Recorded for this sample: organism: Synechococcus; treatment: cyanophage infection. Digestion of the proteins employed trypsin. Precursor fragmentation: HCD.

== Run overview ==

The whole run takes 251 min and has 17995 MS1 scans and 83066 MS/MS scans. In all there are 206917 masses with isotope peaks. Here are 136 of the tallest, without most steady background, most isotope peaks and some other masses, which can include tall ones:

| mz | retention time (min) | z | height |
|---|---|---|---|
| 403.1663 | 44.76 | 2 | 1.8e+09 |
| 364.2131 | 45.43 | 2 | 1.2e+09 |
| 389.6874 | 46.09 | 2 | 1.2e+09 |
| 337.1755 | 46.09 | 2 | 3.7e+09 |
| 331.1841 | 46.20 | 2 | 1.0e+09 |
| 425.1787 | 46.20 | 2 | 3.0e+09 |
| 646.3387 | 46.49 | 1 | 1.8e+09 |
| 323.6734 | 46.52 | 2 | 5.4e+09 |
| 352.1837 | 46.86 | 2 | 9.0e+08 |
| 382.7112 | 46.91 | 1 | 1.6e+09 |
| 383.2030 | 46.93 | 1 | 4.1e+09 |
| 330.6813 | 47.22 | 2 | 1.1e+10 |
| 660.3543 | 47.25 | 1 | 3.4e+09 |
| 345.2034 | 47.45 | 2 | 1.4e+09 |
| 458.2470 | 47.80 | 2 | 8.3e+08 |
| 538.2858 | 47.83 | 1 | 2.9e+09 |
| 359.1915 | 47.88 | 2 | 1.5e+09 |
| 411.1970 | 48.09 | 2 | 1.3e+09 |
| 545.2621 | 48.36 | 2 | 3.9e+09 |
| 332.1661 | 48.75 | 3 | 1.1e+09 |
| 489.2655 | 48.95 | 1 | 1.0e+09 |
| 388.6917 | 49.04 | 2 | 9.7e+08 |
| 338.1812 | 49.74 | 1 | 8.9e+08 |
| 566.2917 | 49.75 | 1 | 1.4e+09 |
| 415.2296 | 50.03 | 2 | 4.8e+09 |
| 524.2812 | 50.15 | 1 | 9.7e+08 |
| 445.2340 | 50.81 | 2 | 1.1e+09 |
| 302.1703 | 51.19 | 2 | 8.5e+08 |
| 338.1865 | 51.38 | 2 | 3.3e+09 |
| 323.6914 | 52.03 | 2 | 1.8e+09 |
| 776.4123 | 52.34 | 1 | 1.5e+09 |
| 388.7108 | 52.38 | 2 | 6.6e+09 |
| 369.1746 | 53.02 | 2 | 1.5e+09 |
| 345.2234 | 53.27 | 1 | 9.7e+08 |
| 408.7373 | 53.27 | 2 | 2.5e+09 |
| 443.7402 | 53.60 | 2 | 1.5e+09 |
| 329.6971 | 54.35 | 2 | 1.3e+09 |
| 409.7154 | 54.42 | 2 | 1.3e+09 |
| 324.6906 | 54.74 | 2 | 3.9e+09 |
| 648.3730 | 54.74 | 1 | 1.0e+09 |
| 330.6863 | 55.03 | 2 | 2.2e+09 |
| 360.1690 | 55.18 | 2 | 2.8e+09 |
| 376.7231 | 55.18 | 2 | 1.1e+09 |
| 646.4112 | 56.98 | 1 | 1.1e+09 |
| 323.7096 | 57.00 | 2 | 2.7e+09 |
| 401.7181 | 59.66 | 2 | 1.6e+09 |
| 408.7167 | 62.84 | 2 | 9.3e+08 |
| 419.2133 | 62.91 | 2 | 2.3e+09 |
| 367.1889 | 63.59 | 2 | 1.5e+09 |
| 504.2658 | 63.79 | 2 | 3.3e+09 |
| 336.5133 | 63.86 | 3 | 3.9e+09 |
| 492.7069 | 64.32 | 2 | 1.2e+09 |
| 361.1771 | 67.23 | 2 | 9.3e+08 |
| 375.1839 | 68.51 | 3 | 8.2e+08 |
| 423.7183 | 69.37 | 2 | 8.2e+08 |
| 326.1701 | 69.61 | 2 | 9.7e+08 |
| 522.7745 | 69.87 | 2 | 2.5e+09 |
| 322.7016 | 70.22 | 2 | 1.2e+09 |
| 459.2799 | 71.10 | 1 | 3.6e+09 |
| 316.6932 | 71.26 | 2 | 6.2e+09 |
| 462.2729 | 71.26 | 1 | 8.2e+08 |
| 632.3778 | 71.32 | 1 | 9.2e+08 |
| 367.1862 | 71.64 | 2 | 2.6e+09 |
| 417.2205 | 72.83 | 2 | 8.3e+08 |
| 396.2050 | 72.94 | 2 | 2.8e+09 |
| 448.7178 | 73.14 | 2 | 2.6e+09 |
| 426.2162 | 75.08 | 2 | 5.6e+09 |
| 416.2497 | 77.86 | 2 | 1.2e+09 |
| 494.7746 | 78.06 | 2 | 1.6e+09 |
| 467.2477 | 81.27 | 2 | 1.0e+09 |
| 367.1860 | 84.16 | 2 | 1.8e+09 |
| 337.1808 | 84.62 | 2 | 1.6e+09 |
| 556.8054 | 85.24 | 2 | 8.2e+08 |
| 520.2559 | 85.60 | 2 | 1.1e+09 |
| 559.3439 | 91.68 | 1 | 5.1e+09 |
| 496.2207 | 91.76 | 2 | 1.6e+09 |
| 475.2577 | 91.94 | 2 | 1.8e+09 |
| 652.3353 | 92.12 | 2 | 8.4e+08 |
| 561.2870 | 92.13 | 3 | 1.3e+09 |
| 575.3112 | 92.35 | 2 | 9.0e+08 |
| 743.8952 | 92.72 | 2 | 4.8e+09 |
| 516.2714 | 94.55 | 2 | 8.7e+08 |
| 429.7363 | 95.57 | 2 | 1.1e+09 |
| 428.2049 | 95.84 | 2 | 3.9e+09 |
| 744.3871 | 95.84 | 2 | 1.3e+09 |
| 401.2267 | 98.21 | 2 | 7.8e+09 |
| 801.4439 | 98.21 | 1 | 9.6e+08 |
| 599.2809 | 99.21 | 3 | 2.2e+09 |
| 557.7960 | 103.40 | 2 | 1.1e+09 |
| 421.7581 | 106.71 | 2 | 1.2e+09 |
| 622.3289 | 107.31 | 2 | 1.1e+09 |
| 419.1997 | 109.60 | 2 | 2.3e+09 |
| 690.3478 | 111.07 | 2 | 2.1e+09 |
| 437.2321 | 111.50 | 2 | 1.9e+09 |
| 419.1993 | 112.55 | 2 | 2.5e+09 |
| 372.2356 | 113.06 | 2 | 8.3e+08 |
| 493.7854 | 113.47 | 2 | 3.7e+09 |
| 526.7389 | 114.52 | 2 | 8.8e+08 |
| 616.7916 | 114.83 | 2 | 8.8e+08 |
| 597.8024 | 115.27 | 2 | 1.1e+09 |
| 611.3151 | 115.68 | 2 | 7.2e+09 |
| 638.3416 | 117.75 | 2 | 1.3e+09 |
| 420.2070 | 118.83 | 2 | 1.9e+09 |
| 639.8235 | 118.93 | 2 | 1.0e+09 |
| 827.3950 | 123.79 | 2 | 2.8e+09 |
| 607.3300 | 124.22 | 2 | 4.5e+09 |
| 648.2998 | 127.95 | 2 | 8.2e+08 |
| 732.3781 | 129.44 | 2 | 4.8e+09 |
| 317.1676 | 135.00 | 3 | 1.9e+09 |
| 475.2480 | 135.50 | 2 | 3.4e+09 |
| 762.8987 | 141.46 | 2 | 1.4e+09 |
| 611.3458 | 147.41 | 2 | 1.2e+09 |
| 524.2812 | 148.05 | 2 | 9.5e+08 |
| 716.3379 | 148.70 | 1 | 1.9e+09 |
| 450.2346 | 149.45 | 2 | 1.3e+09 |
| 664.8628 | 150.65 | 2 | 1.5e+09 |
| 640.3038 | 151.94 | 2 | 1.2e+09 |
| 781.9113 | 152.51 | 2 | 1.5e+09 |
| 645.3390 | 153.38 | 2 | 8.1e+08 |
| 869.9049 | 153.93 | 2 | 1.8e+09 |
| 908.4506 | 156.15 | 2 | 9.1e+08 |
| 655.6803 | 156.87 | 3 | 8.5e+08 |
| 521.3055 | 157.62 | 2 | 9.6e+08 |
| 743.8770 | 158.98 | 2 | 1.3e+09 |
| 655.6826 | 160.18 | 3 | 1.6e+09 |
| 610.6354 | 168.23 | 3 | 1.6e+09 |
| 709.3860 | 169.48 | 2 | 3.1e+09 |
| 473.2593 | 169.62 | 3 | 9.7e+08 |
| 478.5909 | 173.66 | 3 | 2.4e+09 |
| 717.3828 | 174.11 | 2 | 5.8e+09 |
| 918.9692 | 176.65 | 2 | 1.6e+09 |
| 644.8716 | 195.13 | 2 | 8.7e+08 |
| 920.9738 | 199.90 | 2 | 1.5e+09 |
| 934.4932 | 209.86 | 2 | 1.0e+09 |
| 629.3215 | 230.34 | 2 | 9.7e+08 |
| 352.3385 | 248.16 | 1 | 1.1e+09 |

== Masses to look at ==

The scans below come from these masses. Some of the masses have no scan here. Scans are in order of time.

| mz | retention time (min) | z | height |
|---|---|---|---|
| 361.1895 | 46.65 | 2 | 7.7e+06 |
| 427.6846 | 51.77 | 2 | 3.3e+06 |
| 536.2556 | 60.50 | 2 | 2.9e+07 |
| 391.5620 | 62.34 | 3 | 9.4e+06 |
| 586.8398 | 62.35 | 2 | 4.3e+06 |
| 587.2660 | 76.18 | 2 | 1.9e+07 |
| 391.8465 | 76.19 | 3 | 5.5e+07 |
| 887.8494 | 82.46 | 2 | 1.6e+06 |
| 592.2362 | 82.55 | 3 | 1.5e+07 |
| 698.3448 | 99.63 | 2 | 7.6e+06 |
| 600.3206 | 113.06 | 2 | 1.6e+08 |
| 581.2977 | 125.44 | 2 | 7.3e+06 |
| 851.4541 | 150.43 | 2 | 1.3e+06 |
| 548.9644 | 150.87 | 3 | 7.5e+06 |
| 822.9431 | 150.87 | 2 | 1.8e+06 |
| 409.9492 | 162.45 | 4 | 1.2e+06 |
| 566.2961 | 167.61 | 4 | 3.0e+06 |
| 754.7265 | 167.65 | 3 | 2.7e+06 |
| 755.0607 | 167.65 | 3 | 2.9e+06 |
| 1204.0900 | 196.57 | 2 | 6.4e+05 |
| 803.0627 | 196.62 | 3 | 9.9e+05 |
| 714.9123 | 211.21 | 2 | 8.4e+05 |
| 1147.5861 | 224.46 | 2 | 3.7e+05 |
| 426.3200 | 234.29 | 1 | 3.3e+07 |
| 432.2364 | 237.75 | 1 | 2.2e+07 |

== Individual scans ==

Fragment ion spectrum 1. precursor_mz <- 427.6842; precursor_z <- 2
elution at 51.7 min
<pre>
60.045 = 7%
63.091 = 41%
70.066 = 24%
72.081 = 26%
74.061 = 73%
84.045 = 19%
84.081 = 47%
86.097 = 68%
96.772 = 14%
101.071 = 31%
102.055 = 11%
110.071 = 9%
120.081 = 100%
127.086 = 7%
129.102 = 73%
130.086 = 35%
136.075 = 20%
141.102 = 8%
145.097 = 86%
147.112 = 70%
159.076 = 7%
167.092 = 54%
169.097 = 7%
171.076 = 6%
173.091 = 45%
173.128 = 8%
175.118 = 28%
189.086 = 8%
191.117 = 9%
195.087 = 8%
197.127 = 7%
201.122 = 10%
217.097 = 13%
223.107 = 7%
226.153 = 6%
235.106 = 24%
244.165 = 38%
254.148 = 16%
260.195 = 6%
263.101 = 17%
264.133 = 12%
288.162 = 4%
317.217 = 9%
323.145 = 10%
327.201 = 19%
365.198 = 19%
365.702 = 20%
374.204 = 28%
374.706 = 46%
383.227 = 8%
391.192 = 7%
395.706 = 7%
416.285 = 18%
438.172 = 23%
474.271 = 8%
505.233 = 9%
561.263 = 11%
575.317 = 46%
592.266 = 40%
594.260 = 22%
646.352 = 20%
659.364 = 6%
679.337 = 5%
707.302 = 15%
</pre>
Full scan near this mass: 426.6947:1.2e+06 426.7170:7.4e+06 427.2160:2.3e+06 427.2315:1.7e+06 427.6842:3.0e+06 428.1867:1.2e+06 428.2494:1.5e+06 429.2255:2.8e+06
Interpretation: FDSNTDR (98%)
Assignments: 60.045 immonium S | 74.061 immonium T | 120.081 immonium F | 175.118 y1 | 235.106 a2 | 263.101 b2 | 391.192 y3 | 505.233 y4 | 592.266 y5

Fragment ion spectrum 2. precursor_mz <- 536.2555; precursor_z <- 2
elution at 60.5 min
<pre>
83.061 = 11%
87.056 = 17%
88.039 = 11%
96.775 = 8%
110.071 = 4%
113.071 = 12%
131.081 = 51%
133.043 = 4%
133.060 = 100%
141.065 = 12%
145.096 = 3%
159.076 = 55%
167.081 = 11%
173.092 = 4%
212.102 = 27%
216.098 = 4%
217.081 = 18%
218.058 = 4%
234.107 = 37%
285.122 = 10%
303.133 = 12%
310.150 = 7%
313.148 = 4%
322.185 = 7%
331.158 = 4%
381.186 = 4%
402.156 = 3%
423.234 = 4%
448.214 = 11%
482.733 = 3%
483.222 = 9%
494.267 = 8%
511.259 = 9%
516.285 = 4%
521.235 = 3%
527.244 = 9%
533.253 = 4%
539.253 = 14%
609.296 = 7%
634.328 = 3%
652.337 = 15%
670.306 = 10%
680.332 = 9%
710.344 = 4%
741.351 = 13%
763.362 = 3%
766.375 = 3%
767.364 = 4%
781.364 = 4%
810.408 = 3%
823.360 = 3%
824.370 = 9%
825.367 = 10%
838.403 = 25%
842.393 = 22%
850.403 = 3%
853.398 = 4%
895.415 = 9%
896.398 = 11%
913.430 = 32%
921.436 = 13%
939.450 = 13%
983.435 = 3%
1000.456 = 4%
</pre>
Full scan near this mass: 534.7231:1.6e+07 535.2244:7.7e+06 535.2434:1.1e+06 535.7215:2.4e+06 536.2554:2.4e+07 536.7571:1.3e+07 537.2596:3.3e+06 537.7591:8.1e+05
Interpretation: ASATAHIGETN (99%)
Assignments: 87.056 immonium N | 110.071 immonium H | 131.081 a2 | 133.060 y1 | 141.065 b2-18 | 145.096 internal AT-28 | 159.076 b2 | 173.092 internal AT | 212.102 b3-18 | 216.098 y2-18 | 217.081 y2-17 | 234.107 y2 | 310.150 internal TAH | 313.148 b4-18 | 322.185 internal AHI | 331.158 b4 | 381.186 internal ATAH | 402.156 y4-18 | 423.234 internal TAHI | 448.214 y9-18^2+ | 511.259 a6 | 521.235 b6-18 | 527.244 precursor-18^2+ | 533.253 y5 | 539.253 b6 | 634.328 b7-18 | 652.337 b7 | 670.306 y6 | 741.351 y7 | 810.408 a9 | 825.367 y8-17 | 838.403 b9 | 842.393 y8 | 895.415 y9-18 | 896.398 y9-17 | 913.430 y9 | 921.436 b10-18 | 939.450 b10 | 983.435 y10-17 | 1000.456 y10

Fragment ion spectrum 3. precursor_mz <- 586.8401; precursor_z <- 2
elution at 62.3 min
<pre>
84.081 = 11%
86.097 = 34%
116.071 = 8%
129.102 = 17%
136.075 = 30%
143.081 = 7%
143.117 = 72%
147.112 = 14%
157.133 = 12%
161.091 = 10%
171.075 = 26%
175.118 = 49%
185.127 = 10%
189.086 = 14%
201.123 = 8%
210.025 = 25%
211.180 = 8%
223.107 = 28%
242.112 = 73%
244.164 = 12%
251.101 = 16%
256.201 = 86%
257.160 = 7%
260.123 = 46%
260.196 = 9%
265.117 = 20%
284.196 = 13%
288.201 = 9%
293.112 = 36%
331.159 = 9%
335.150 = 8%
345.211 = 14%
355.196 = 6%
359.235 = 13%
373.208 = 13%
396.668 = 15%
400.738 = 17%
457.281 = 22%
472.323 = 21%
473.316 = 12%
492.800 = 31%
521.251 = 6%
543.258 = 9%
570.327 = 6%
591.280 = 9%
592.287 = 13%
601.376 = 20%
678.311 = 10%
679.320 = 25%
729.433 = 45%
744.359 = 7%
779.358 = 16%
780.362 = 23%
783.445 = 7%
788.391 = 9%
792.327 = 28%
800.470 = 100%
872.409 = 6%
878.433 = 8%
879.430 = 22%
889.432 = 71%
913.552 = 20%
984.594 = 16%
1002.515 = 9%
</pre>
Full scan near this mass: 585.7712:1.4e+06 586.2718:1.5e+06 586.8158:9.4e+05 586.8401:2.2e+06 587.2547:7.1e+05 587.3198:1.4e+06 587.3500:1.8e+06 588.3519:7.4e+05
Interpretation: STAIAQQK[+57.0215]IR (90%)
Assignments: 86.097 immonium L/I | 157.133 internal AI-28 | 161.091 a2 | 171.075 b2-18 | 175.118 y1 | 185.127 internal AI | 189.086 b2 | 242.112 b3-18 | 260.123 b3 | 288.201 y2 | 345.211 a4 | 355.196 b4-18 | 373.208 b4 | 400.738 y6^2+ | 457.281 y7^2+ | 473.316 y3 | 492.800 y8^2+ | 601.376 y4 | 729.433 y5 | 783.445 y6-17 | 800.470 y6 | 913.552 y7 | 984.594 y8

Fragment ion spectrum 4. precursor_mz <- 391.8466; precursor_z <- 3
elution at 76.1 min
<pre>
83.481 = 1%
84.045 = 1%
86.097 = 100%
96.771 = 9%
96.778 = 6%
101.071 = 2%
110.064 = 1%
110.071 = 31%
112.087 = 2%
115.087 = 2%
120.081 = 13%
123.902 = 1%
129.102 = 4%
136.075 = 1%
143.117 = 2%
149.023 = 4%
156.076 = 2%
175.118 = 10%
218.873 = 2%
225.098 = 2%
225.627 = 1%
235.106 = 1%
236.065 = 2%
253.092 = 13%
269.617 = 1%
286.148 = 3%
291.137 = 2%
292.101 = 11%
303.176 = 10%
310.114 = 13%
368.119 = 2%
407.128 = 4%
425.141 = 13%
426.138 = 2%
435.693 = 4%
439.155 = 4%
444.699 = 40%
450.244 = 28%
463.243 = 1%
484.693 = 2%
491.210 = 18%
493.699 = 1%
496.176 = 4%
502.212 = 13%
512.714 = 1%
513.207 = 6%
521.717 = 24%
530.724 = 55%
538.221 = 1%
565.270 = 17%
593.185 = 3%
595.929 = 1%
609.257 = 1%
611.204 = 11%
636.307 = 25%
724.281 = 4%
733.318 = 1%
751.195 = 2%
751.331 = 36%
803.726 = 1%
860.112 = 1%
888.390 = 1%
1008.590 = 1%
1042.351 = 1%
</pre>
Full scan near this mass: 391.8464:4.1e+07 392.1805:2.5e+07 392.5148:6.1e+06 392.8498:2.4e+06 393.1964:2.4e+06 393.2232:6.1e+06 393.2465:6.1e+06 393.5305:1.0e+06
Interpretation: LGDHDADFQR (99%)
Assignments: 84.045 immonium Q-17 | 86.097 immonium L/I | 101.071 immonium Q | 110.071 immonium H | 112.087 immonium R-17 | 120.081 immonium F | 143.117 a2 | 175.118 y1 | 225.098 internal DH-28 | 225.627 y3^2+ | 253.092 internal DH | 269.617 b5^2+ | 286.148 y2-17 | 303.176 y2 | 310.114 internal GDH | 368.119 internal DHD | 425.141 internal GDHD | 435.693 y7-18^2+ | 439.155 internal DHDA | 444.699 y7^2+ | 450.244 y3 | 493.699 y8-17^2+ | 502.212 y8^2+ | 521.717 y9-18^2+ | 530.724 y9^2+ | 538.221 b5 | 565.270 y4 | 609.257 b6 | 636.307 y5 | 724.281 b7 | 733.318 y6-18 | 751.331 y6 | 888.390 y7

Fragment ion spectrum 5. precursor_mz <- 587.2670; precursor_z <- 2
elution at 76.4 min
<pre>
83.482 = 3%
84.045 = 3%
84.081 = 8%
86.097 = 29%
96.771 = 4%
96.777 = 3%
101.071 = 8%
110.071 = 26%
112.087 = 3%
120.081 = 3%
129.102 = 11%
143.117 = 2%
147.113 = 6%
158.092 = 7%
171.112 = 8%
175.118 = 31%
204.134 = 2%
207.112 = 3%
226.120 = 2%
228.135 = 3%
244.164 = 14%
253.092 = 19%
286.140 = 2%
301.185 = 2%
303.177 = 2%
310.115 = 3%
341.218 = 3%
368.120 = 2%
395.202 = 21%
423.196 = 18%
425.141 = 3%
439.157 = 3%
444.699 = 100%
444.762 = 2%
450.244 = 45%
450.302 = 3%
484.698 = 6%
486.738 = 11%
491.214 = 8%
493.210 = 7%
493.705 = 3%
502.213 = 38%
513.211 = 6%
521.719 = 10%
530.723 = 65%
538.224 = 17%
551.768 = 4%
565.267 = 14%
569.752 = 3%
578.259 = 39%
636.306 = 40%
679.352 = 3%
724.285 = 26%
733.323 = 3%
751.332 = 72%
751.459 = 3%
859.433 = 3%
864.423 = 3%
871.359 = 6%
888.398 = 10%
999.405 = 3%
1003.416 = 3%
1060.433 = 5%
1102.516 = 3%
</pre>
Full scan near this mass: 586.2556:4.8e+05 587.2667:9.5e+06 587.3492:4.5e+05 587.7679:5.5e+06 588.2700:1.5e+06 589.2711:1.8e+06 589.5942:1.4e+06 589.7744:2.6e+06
Same neutral mass as scan 4, at another charge and at about the same time. Shared peaks include that scan's y3, y4, y5, y6, y7, y7^2+, y8^2+ and y9^2+.
Interpretation: LGDHDADFQR (99%)
Assignments: 84.045 immonium Q-17 | 86.097 immonium L/I | 101.071 immonium Q | 110.071 immonium H | 112.087 immonium R-17 | 120.081 immonium F | 143.117 a2 | 158.092 y1-17 | 171.112 b2 | 175.118 y1 | 253.092 internal DH | 286.140 b3 | 303.177 y2 | 310.115 internal GDH | 368.120 internal DHD | 395.202 a4 | 423.196 b4 | 425.141 internal GDHD | 439.157 internal DHDA | 444.699 y7^2+ | 450.244 y3 | 493.210 y8-18^2+ | 493.705 y8-17^2+ | 502.213 y8^2+ | 521.719 y9-18^2+ | 530.723 y9^2+ | 538.224 b5 | 565.267 y4 | 578.259 precursor-18^2+ | 636.306 y5 | 724.285 b7 | 733.323 y6-18 | 751.332 y6 | 871.359 b8 | 888.398 y7 | 999.405 b9 | 1003.416 y8 | 1060.433 y9

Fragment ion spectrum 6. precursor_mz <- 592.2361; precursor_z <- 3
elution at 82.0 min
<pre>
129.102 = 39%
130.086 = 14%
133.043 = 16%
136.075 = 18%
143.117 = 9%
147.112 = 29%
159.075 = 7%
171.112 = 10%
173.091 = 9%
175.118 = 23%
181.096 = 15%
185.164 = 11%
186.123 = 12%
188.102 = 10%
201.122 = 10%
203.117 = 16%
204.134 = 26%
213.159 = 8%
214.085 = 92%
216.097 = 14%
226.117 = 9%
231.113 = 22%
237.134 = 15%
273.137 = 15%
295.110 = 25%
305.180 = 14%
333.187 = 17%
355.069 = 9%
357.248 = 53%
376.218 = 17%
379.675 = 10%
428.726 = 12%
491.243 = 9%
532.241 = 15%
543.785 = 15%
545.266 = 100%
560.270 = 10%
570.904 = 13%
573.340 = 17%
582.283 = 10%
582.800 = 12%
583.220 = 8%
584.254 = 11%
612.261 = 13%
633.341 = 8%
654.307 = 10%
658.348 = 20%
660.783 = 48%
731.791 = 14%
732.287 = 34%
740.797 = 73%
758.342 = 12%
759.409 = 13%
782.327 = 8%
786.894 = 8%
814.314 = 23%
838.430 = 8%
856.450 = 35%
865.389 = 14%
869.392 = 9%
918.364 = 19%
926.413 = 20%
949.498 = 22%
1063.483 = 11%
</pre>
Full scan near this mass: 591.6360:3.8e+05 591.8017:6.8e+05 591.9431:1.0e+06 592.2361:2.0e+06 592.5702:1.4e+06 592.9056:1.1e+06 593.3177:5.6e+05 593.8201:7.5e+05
Interpretation: FM[+15.9949]C[+57.0215]PC[+57.0215]HGSQYDATGK (99%)
Assignments: 129.102 y1-18 | 130.086 y1-17 | 133.043 immonium C(cam) | 136.075 immonium Y | 147.112 y1 | 186.123 y2-18 | 204.134 y2 | 231.113 b2-64 | 295.110 b2 | 305.180 y3 | 376.218 y4 | 491.243 y5 | 532.241 y10^2+ | 570.904 precursor-64^3+ | 612.261 y11^2+ | 654.307 y6 | 660.783 y12^2+ | 731.791 y13-18^2+ | 732.287 y13-17^2+ | 740.797 y13^2+ | 814.314 y14^2+ | 869.392 y8 | 926.413 y9 | 1063.483 y10

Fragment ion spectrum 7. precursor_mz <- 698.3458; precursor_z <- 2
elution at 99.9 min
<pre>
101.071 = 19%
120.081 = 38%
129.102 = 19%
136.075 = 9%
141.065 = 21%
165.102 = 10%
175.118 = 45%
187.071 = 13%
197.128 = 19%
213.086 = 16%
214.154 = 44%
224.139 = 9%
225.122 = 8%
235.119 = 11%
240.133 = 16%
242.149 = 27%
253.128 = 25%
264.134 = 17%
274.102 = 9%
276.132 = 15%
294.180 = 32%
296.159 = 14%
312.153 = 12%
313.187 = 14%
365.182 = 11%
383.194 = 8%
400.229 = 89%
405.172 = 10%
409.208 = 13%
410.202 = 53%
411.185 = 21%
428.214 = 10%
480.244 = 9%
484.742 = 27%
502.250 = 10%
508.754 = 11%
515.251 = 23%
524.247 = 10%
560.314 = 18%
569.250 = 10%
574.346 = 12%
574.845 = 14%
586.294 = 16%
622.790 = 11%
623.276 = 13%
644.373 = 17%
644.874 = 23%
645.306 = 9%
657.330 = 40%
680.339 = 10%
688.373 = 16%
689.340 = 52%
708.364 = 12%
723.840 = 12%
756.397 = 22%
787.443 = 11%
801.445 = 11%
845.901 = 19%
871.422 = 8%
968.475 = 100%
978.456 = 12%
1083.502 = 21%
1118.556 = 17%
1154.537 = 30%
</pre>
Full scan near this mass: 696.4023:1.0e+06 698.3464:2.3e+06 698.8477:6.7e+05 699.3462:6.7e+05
Interpretation: QLADPDVAADPQR (99%)
Assignments: 101.071 a1 | 175.118 y1 | 187.071 internal AD | 213.086 internal DP | 214.154 a2 | 224.139 b2-18 | 225.122 b2-17 | 242.149 b2 | 296.159 b3-17 | 312.153 internal PDV | 313.187 b3 | 383.194 internal PDVA | 400.229 y3 | 410.202 b4-18 | 411.185 b4-17 | 428.214 b4 | 484.742 y9^2+ | 515.251 y4 | 586.294 y5 | 657.330 y6 | 689.340 precursor-18^2+ | 756.397 y7 | 871.422 y8 | 968.475 y9 | 978.456 b10-18 | 1083.502 y10 | 1154.537 y11

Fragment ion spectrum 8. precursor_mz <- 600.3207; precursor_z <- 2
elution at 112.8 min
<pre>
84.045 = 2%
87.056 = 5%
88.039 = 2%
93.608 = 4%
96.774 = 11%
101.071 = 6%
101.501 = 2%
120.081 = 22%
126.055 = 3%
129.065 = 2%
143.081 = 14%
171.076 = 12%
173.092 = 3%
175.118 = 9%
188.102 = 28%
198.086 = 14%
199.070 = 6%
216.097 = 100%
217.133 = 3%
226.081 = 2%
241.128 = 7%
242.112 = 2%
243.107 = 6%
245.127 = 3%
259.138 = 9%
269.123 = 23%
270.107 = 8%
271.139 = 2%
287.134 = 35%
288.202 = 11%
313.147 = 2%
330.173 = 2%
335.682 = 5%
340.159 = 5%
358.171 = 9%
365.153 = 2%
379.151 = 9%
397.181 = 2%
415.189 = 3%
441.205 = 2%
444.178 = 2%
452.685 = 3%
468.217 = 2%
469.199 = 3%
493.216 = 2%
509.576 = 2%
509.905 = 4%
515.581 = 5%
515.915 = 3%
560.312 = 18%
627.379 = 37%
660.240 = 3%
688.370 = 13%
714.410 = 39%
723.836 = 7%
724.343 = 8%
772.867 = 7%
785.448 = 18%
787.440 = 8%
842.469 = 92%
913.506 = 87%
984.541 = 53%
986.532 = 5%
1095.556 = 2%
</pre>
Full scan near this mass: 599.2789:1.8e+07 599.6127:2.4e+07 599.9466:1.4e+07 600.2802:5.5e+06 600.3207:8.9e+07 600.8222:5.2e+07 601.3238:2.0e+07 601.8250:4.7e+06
Interpretation: NTAAGASPIELR (70%); NTAAGASPIEIR (25%)
Assignments, assuming the first: 84.045 immonium E-18 | 87.056 a1 | 101.071 internal AG-28 | 129.065 internal AG | 143.081 internal AA | 173.092 internal TA | 175.118 y1 | 188.102 a2 | 198.086 b2-18 | 199.070 b2-17 | 216.097 b2 | 259.138 a3 | 269.123 b3-18 | 270.107 b3-17 | 271.139 internal AAGA | 287.134 b3 | 288.202 y2 | 313.147 internal GASP | 330.173 a4 | 340.159 b4-18 | 358.171 b4 | 397.181 b5-18 | 415.189 b5 | 468.217 b6-18 | 469.199 b6-17 | 627.379 y5 | 714.410 y6 | 785.448 y7 | 842.469 y8 | 913.506 y9 | 984.541 y10

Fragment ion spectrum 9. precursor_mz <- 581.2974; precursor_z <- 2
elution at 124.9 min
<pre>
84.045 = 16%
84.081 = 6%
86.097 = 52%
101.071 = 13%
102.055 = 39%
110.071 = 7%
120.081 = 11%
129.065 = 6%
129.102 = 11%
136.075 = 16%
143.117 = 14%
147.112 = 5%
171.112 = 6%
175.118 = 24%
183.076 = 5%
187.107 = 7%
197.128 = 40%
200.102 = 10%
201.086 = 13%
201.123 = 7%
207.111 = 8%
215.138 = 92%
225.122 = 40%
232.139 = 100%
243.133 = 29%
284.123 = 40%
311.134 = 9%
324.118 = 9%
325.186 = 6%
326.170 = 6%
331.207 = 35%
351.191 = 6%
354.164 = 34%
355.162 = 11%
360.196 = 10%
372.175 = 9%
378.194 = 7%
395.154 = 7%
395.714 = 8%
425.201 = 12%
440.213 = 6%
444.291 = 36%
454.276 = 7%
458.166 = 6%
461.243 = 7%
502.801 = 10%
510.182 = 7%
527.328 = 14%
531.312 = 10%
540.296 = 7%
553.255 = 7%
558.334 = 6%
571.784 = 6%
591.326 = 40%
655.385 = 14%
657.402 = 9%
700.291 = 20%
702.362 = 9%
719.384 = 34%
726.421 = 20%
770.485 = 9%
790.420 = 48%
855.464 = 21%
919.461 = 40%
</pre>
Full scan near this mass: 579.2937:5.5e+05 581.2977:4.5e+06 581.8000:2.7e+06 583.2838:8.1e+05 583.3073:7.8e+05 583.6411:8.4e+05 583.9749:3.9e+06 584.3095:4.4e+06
Interpretation: ELEAQM[+15.9949]LVGR (99%)
Assignments: 84.045 immonium E-18 | 86.097 immonium L/I | 101.071 immonium Q | 102.055 a1 | 175.118 y1 | 183.076 internal EA-18 | 200.102 internal AQ | 201.086 internal EA | 215.138 a2 | 225.122 b2-18 | 232.139 y2 | 243.133 b2 | 331.207 y3 | 354.164 b3-18 | 360.196 y6^2+ | 372.175 b3 | 395.714 y7^2+ | 425.201 b4-18 | 444.291 y4 | 527.328 y5-64 | 553.255 b5-18 | 591.326 y5 | 655.385 y6-64 | 700.291 b6-18 | 702.362 y6-17 | 719.384 y6 | 726.421 y7-64 | 790.420 y7 | 855.464 y8-64 | 919.461 y8

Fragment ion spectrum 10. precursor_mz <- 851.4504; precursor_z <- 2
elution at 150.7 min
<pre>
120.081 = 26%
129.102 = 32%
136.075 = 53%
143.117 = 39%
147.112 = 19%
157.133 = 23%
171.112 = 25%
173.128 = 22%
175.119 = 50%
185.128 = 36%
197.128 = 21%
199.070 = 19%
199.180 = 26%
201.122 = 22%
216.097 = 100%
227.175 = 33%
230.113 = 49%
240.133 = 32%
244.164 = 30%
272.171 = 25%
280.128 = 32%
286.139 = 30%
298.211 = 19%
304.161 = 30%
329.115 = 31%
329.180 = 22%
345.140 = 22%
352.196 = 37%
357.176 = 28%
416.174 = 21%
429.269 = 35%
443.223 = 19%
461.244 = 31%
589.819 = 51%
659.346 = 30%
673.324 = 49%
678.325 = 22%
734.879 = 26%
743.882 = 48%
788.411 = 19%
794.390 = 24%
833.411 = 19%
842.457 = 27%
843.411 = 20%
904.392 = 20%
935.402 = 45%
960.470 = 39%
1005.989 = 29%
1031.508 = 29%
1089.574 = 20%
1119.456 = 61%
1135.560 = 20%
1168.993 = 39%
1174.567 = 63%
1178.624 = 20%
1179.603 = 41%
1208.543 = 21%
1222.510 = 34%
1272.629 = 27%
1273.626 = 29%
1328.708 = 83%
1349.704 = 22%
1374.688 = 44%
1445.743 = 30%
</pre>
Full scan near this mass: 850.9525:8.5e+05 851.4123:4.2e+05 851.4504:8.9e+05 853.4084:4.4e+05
Interpretation: AK[+57.0215]ADGLEVLSVADASAK (30%); [+57.0215]-AKADGLEVLSVADASAK (10%)
Assignments, assuming the first: 129.102 y1-18 | 147.112 y1 | 201.122 y2-17 | 240.133 b2-17 | 443.223 b4 | 1089.574 y11 | 1445.743 y15

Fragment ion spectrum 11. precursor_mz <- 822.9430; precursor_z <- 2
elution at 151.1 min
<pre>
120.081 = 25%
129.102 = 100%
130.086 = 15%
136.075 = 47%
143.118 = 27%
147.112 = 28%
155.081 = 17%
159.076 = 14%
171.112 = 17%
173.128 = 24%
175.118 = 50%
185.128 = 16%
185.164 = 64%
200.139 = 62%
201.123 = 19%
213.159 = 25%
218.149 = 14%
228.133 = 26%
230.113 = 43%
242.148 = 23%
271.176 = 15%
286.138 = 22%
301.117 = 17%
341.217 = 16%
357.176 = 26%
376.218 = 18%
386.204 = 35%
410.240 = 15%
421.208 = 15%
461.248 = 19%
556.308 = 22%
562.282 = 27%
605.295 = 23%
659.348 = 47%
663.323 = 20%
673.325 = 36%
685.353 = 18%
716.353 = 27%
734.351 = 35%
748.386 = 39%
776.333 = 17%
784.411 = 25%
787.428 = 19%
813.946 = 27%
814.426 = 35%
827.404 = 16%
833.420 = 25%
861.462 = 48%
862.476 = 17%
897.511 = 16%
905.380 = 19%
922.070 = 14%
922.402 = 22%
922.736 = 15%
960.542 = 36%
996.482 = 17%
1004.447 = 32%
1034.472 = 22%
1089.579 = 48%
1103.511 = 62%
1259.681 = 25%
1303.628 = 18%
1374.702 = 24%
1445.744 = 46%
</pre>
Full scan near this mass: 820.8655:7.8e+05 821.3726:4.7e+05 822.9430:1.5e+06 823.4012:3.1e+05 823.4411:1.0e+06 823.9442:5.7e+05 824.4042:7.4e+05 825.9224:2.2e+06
Interpretation: AKADGLEVLSVADASAK (99%)
Assignments: 129.102 y1-18 | 130.086 y1-17 | 147.112 y1 | 200.139 b2 | 201.123 y2-17 | 218.149 y2 | 230.113 internal ASA | 271.176 b3 | 286.138 internal DGL | 357.176 internal ADGL | 376.218 y4 | 386.204 b4 | 556.308 b6 | 562.282 y6 | 685.353 b7 | 748.386 y8 | 784.411 b8 | 787.428 y16^2+ | 813.946 precursor-18^2+ | 814.426 precursor-17^2+ | 861.462 y9 | 897.511 b9 | 960.542 y10 | 1089.579 y11 | 1259.681 y13 | 1374.702 y14 | 1445.744 y15

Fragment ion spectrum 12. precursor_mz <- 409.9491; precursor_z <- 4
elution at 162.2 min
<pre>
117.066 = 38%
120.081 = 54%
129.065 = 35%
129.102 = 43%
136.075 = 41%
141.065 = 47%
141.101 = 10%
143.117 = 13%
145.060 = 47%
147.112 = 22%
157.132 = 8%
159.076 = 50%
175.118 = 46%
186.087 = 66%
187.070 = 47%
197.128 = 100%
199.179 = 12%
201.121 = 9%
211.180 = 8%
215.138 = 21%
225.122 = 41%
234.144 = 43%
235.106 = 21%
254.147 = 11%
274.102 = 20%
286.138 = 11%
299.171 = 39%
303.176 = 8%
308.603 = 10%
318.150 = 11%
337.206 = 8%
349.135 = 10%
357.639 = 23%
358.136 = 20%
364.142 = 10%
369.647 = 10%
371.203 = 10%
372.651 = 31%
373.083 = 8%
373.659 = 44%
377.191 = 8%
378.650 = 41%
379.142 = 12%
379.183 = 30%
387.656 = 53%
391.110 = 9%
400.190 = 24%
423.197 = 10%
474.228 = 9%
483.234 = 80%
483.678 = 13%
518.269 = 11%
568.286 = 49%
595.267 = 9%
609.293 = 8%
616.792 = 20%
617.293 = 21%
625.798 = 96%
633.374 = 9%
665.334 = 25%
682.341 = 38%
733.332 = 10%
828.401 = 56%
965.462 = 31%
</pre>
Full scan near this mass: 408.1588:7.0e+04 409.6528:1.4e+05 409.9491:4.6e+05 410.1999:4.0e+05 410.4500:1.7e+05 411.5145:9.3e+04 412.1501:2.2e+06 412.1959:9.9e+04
Interpretation: SGEIDGIHYFFHSK (99%)
Assignments: 117.066 a2 | 120.081 immonium F | 129.102 y1-18 | 136.075 immonium Y | 145.060 b2 | 147.112 y1 | 159.076 internal GE-28 | 187.070 internal GE | 234.144 y2 | 274.102 b3 | 286.138 internal IDG | 371.203 y3 | 423.197 internal DGIH | 474.228 y7-18^2+ | 483.234 y7^2+ | 518.269 y4 | 568.286 y9^2+ | 595.267 internal HYFF | 616.792 y10-18^2+ | 617.293 y10-17^2+ | 625.798 y10^2+ | 665.334 y5 | 682.341 y11^2+ | 828.401 y6 | 965.462 y7

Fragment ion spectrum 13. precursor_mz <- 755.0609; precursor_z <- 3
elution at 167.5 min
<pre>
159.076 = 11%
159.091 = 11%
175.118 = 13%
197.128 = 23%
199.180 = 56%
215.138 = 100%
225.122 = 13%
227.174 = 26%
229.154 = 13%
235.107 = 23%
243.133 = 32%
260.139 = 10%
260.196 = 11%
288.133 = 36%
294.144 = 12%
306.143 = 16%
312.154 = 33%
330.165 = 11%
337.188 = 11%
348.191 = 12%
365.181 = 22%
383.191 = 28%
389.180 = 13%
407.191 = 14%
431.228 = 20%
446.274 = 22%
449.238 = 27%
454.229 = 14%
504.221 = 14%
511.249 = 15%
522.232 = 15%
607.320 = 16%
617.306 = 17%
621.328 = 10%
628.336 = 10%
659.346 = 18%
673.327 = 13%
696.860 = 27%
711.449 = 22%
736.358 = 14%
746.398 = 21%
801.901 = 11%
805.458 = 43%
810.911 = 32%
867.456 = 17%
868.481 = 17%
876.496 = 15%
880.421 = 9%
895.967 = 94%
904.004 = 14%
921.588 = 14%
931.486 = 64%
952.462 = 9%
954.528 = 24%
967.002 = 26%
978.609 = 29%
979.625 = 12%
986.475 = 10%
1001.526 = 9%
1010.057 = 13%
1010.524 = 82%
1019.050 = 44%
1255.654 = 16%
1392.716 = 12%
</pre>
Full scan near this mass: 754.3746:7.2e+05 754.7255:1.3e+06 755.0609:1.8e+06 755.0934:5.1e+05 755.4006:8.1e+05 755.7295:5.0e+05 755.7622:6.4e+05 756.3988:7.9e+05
Interpretation: ELSAAGIEVHGGQHAPYVWLK selected as M+1 (99%)
Assignments: 159.076 internal SA | 159.091 immonium W | 215.138 a2 | 225.122 b2-18 | 243.133 b2 | 260.196 y2 | 312.154 b3-18 | 330.165 b3 | 383.191 b4-18 | 431.228 internal APYV | 446.274 y3 | 454.229 b5-18 | 511.249 b6-18 | 628.336 y11^2+ | 696.860 y12^2+ | 746.398 y13^2+ | 805.458 y6 | 810.911 y14^2+ | 867.456 y15^2+ | 876.496 y7 | 895.967 y16^2+ | 931.486 y17^2+ | 967.002 y18^2+ | 1010.524 y19^2+ | 1255.654 y11 | 1392.716 y12

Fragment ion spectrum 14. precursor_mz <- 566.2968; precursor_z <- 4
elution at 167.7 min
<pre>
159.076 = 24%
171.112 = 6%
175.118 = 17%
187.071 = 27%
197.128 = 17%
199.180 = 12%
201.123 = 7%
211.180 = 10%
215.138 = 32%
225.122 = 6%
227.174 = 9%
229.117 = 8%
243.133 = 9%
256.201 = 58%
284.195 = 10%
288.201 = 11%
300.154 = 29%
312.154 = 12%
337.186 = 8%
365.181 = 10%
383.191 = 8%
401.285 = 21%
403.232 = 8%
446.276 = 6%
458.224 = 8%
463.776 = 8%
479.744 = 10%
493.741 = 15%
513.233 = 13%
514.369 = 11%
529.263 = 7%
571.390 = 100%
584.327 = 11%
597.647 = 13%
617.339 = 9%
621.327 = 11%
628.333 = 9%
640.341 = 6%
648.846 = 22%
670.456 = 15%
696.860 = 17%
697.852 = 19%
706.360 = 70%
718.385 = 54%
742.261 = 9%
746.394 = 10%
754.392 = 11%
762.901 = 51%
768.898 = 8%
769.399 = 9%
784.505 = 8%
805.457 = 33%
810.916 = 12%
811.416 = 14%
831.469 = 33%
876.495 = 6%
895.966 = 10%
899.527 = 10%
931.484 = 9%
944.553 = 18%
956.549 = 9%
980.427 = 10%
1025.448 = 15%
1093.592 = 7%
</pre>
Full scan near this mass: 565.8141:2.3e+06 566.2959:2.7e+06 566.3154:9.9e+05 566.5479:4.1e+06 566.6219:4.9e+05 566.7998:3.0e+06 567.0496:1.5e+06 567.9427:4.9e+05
Interpretation: ELSAAGIEVHGGQHAPYVWLK (99%)
Assignments: 215.138 a2 | 225.122 b2-18 | 243.133 b2 | 300.154 internal GIE | 312.154 b3-18 | 383.191 b4-18 | 403.232 y6^2+ | 446.276 y3 | 529.263 b6 | 597.647 y16^3+ | 621.327 y17^3+ | 628.333 y11^2+ | 696.860 y12^2+ | 746.394 y13^2+ | 805.457 y6 | 810.916 y14^2+ | 811.416 y14^2+ M+1 | 876.495 y7 | 895.966 y16^2+ | 931.484 y17^2+

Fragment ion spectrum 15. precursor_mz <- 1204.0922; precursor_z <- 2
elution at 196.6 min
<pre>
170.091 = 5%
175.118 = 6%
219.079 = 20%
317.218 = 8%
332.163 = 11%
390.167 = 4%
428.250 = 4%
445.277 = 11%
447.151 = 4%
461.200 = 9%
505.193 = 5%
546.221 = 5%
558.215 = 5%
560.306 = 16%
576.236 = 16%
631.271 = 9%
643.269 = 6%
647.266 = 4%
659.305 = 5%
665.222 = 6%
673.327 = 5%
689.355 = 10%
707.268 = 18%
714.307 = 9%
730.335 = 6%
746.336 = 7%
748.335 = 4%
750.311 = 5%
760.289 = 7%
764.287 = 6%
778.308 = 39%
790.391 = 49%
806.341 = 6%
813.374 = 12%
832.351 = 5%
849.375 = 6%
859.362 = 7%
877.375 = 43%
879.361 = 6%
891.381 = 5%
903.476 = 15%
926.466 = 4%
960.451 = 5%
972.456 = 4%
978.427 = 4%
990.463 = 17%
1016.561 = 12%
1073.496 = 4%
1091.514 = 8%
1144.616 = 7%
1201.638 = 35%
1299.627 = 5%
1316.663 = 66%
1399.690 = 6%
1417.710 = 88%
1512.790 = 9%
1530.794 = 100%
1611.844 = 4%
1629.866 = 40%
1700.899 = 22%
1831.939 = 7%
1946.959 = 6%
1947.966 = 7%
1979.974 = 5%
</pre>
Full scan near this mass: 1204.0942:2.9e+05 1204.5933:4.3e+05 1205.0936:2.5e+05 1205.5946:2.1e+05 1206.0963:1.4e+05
Interpretation: AM[+15.9949]IEDMAVLTN[+0.9840]GQLITEDQGLK (99%)
Assignments: 219.079 b2 | 317.218 y3 | 332.163 b3 | 390.167 internal M[+15.9949]IE | 428.250 y4-17 | 445.277 y4 | 447.151 internal EDMA | 461.200 b4 | 505.193 internal M[+15.9949]IED | 558.215 b5-18 | 560.306 y5 | 576.236 b5 | 643.269 b6-64 | 707.268 b6 | 714.307 b7-64 | 750.311 a7 | 778.308 b7 | 790.391 y7 | 813.374 b8-64 | 849.375 a8 | 859.362 b8-18 | 877.375 b8 | 903.476 y8 | 926.466 b9-64 | 972.456 b9-18 | 990.463 b9 | 1016.561 y9 | 1073.496 b10-18 | 1091.514 b10 | 1144.616 y10 | 1201.638 y11 | 1299.627 y12-17 | 1316.663 y12 | 1399.690 y13-18 | 1417.710 y13 | 1512.790 y14-18 | 1530.794 y14 | 1611.844 y15-18 | 1629.866 y15 | 1700.899 y16 | 1831.939 y17 | 1946.959 y18 | 1947.966 y18 M+1

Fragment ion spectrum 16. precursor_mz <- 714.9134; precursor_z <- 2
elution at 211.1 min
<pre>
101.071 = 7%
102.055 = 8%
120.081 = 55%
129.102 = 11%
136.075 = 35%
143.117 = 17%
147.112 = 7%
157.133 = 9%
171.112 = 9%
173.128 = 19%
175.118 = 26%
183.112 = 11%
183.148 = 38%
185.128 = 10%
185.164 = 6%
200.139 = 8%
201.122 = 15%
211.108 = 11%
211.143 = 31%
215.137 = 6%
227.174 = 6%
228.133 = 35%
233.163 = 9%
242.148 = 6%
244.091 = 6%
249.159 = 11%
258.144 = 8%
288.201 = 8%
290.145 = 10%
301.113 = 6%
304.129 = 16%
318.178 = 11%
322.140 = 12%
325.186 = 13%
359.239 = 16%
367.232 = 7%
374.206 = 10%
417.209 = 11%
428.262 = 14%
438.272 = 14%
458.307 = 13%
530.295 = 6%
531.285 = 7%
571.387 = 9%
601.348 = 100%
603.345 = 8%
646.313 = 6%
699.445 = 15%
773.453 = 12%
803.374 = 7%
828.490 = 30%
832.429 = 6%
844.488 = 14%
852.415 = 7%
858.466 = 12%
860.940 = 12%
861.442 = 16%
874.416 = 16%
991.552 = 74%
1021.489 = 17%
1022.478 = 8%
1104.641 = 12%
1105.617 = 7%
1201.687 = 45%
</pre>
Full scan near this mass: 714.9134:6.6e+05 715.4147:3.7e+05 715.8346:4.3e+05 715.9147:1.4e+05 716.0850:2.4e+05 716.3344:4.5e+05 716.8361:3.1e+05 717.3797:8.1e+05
Interpretation: LNPLYEQLIGLR (99%)
Assignments: 101.071 immonium Q | 102.055 immonium E | 136.075 immonium Y | 143.117 internal IG-28 | 171.112 internal IG | 175.118 y1 | 183.148 internal PL-28 | 200.139 a2 | 211.108 b2-17 | 211.143 internal PL | 227.174 internal LI | 228.133 b2 | 242.148 internal QL | 288.201 y2 | 325.186 b3 | 374.206 internal PLY | 438.272 b4 | 458.307 y4 | 571.387 y5 | 601.348 y10^2+ | 699.445 y6 | 828.490 y7 | 991.552 y8 | 1104.641 y9 | 1201.687 y10

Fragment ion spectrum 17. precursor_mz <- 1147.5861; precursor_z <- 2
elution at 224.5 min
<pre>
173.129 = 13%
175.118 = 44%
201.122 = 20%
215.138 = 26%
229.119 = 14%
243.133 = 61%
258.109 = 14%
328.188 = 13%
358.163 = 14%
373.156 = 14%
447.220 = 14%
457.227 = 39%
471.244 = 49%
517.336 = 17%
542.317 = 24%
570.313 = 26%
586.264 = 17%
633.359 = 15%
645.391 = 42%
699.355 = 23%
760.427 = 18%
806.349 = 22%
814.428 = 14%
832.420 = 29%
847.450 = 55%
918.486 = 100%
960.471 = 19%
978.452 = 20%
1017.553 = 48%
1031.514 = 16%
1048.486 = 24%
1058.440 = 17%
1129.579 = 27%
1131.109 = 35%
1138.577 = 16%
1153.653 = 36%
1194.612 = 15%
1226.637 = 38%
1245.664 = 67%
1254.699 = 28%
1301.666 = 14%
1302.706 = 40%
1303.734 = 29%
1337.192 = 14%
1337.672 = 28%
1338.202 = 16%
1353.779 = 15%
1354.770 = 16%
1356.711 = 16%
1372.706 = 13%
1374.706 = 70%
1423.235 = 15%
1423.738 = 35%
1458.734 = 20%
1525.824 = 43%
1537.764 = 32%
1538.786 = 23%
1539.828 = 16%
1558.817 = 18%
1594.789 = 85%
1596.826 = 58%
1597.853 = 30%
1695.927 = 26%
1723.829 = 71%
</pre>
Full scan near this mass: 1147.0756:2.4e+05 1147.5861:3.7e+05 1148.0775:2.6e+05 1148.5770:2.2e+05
Interpretation: LELDVEGYEVSVAEDGASGLIK selected as M+1 (90%)
Assignments: 215.138 a2 | 243.133 b2 | 328.188 internal LDV | 457.227 internal ELDV | 471.244 b4 | 517.336 y5 | 542.317 a5 | 570.313 b5 | 645.391 y7 | 699.355 b6 | 760.427 y8 | 960.471 y19-18^2+ | 1048.486 b9 | 1129.579 y12-17 | 1245.664 y13 | 1356.711 y14-18 | 1374.706 y14 | 1537.764 y15 | 1594.789 y16 | 1723.829 y17

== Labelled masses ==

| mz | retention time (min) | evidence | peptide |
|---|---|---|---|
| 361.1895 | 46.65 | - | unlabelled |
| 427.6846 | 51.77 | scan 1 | FDSNTDR |
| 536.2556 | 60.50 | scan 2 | ASATAHIGETN |
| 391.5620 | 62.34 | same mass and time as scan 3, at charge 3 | STAIAQQK[+57.0215]IR |
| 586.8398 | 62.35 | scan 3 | STAIAQQK[+57.0215]IR |
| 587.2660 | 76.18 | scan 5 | LGDHDADFQR |
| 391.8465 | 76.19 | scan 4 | LGDHDADFQR |
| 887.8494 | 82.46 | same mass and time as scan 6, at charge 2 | FM[+15.9949]C[+57.0215]PC[+57.0215]HGSQYDATGK |
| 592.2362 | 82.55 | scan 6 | FM[+15.9949]C[+57.0215]PC[+57.0215]HGSQYDATGK |
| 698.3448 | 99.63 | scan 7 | QLADPDVAADPQR |
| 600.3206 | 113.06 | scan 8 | NTAAGASPIELR (I or L uncertain) |
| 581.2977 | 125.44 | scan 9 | ELEAQM[+15.9949]LVGR |
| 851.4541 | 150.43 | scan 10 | AK[+57.0215]ADGLEVLSVADASAK (only a guess) |
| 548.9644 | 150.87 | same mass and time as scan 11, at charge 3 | AKADGLEVLSVADASAK |
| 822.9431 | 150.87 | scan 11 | AKADGLEVLSVADASAK |
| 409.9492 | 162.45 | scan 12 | SGEIDGIHYFFHSK |
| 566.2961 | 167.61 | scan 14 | ELSAAGIEVHGGQHAPYVWLK |
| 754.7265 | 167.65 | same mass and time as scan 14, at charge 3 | ELSAAGIEVHGGQHAPYVWLK |
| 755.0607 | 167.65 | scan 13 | ELSAAGIEVHGGQHAPYVWLK selected as M+1 |
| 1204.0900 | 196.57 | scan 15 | AM[+15.9949]IEDMAVLTN[+0.9840]GQLITEDQGLK |
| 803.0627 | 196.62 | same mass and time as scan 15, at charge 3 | AM[+15.9949]IEDMAVLTN[+0.9840]GQLITEDQGLK |
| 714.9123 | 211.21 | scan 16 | LNPLYEQLIGLR |
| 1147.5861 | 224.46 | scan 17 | LELDVEGYEVSVAEDGASGLIK selected as M+1 |
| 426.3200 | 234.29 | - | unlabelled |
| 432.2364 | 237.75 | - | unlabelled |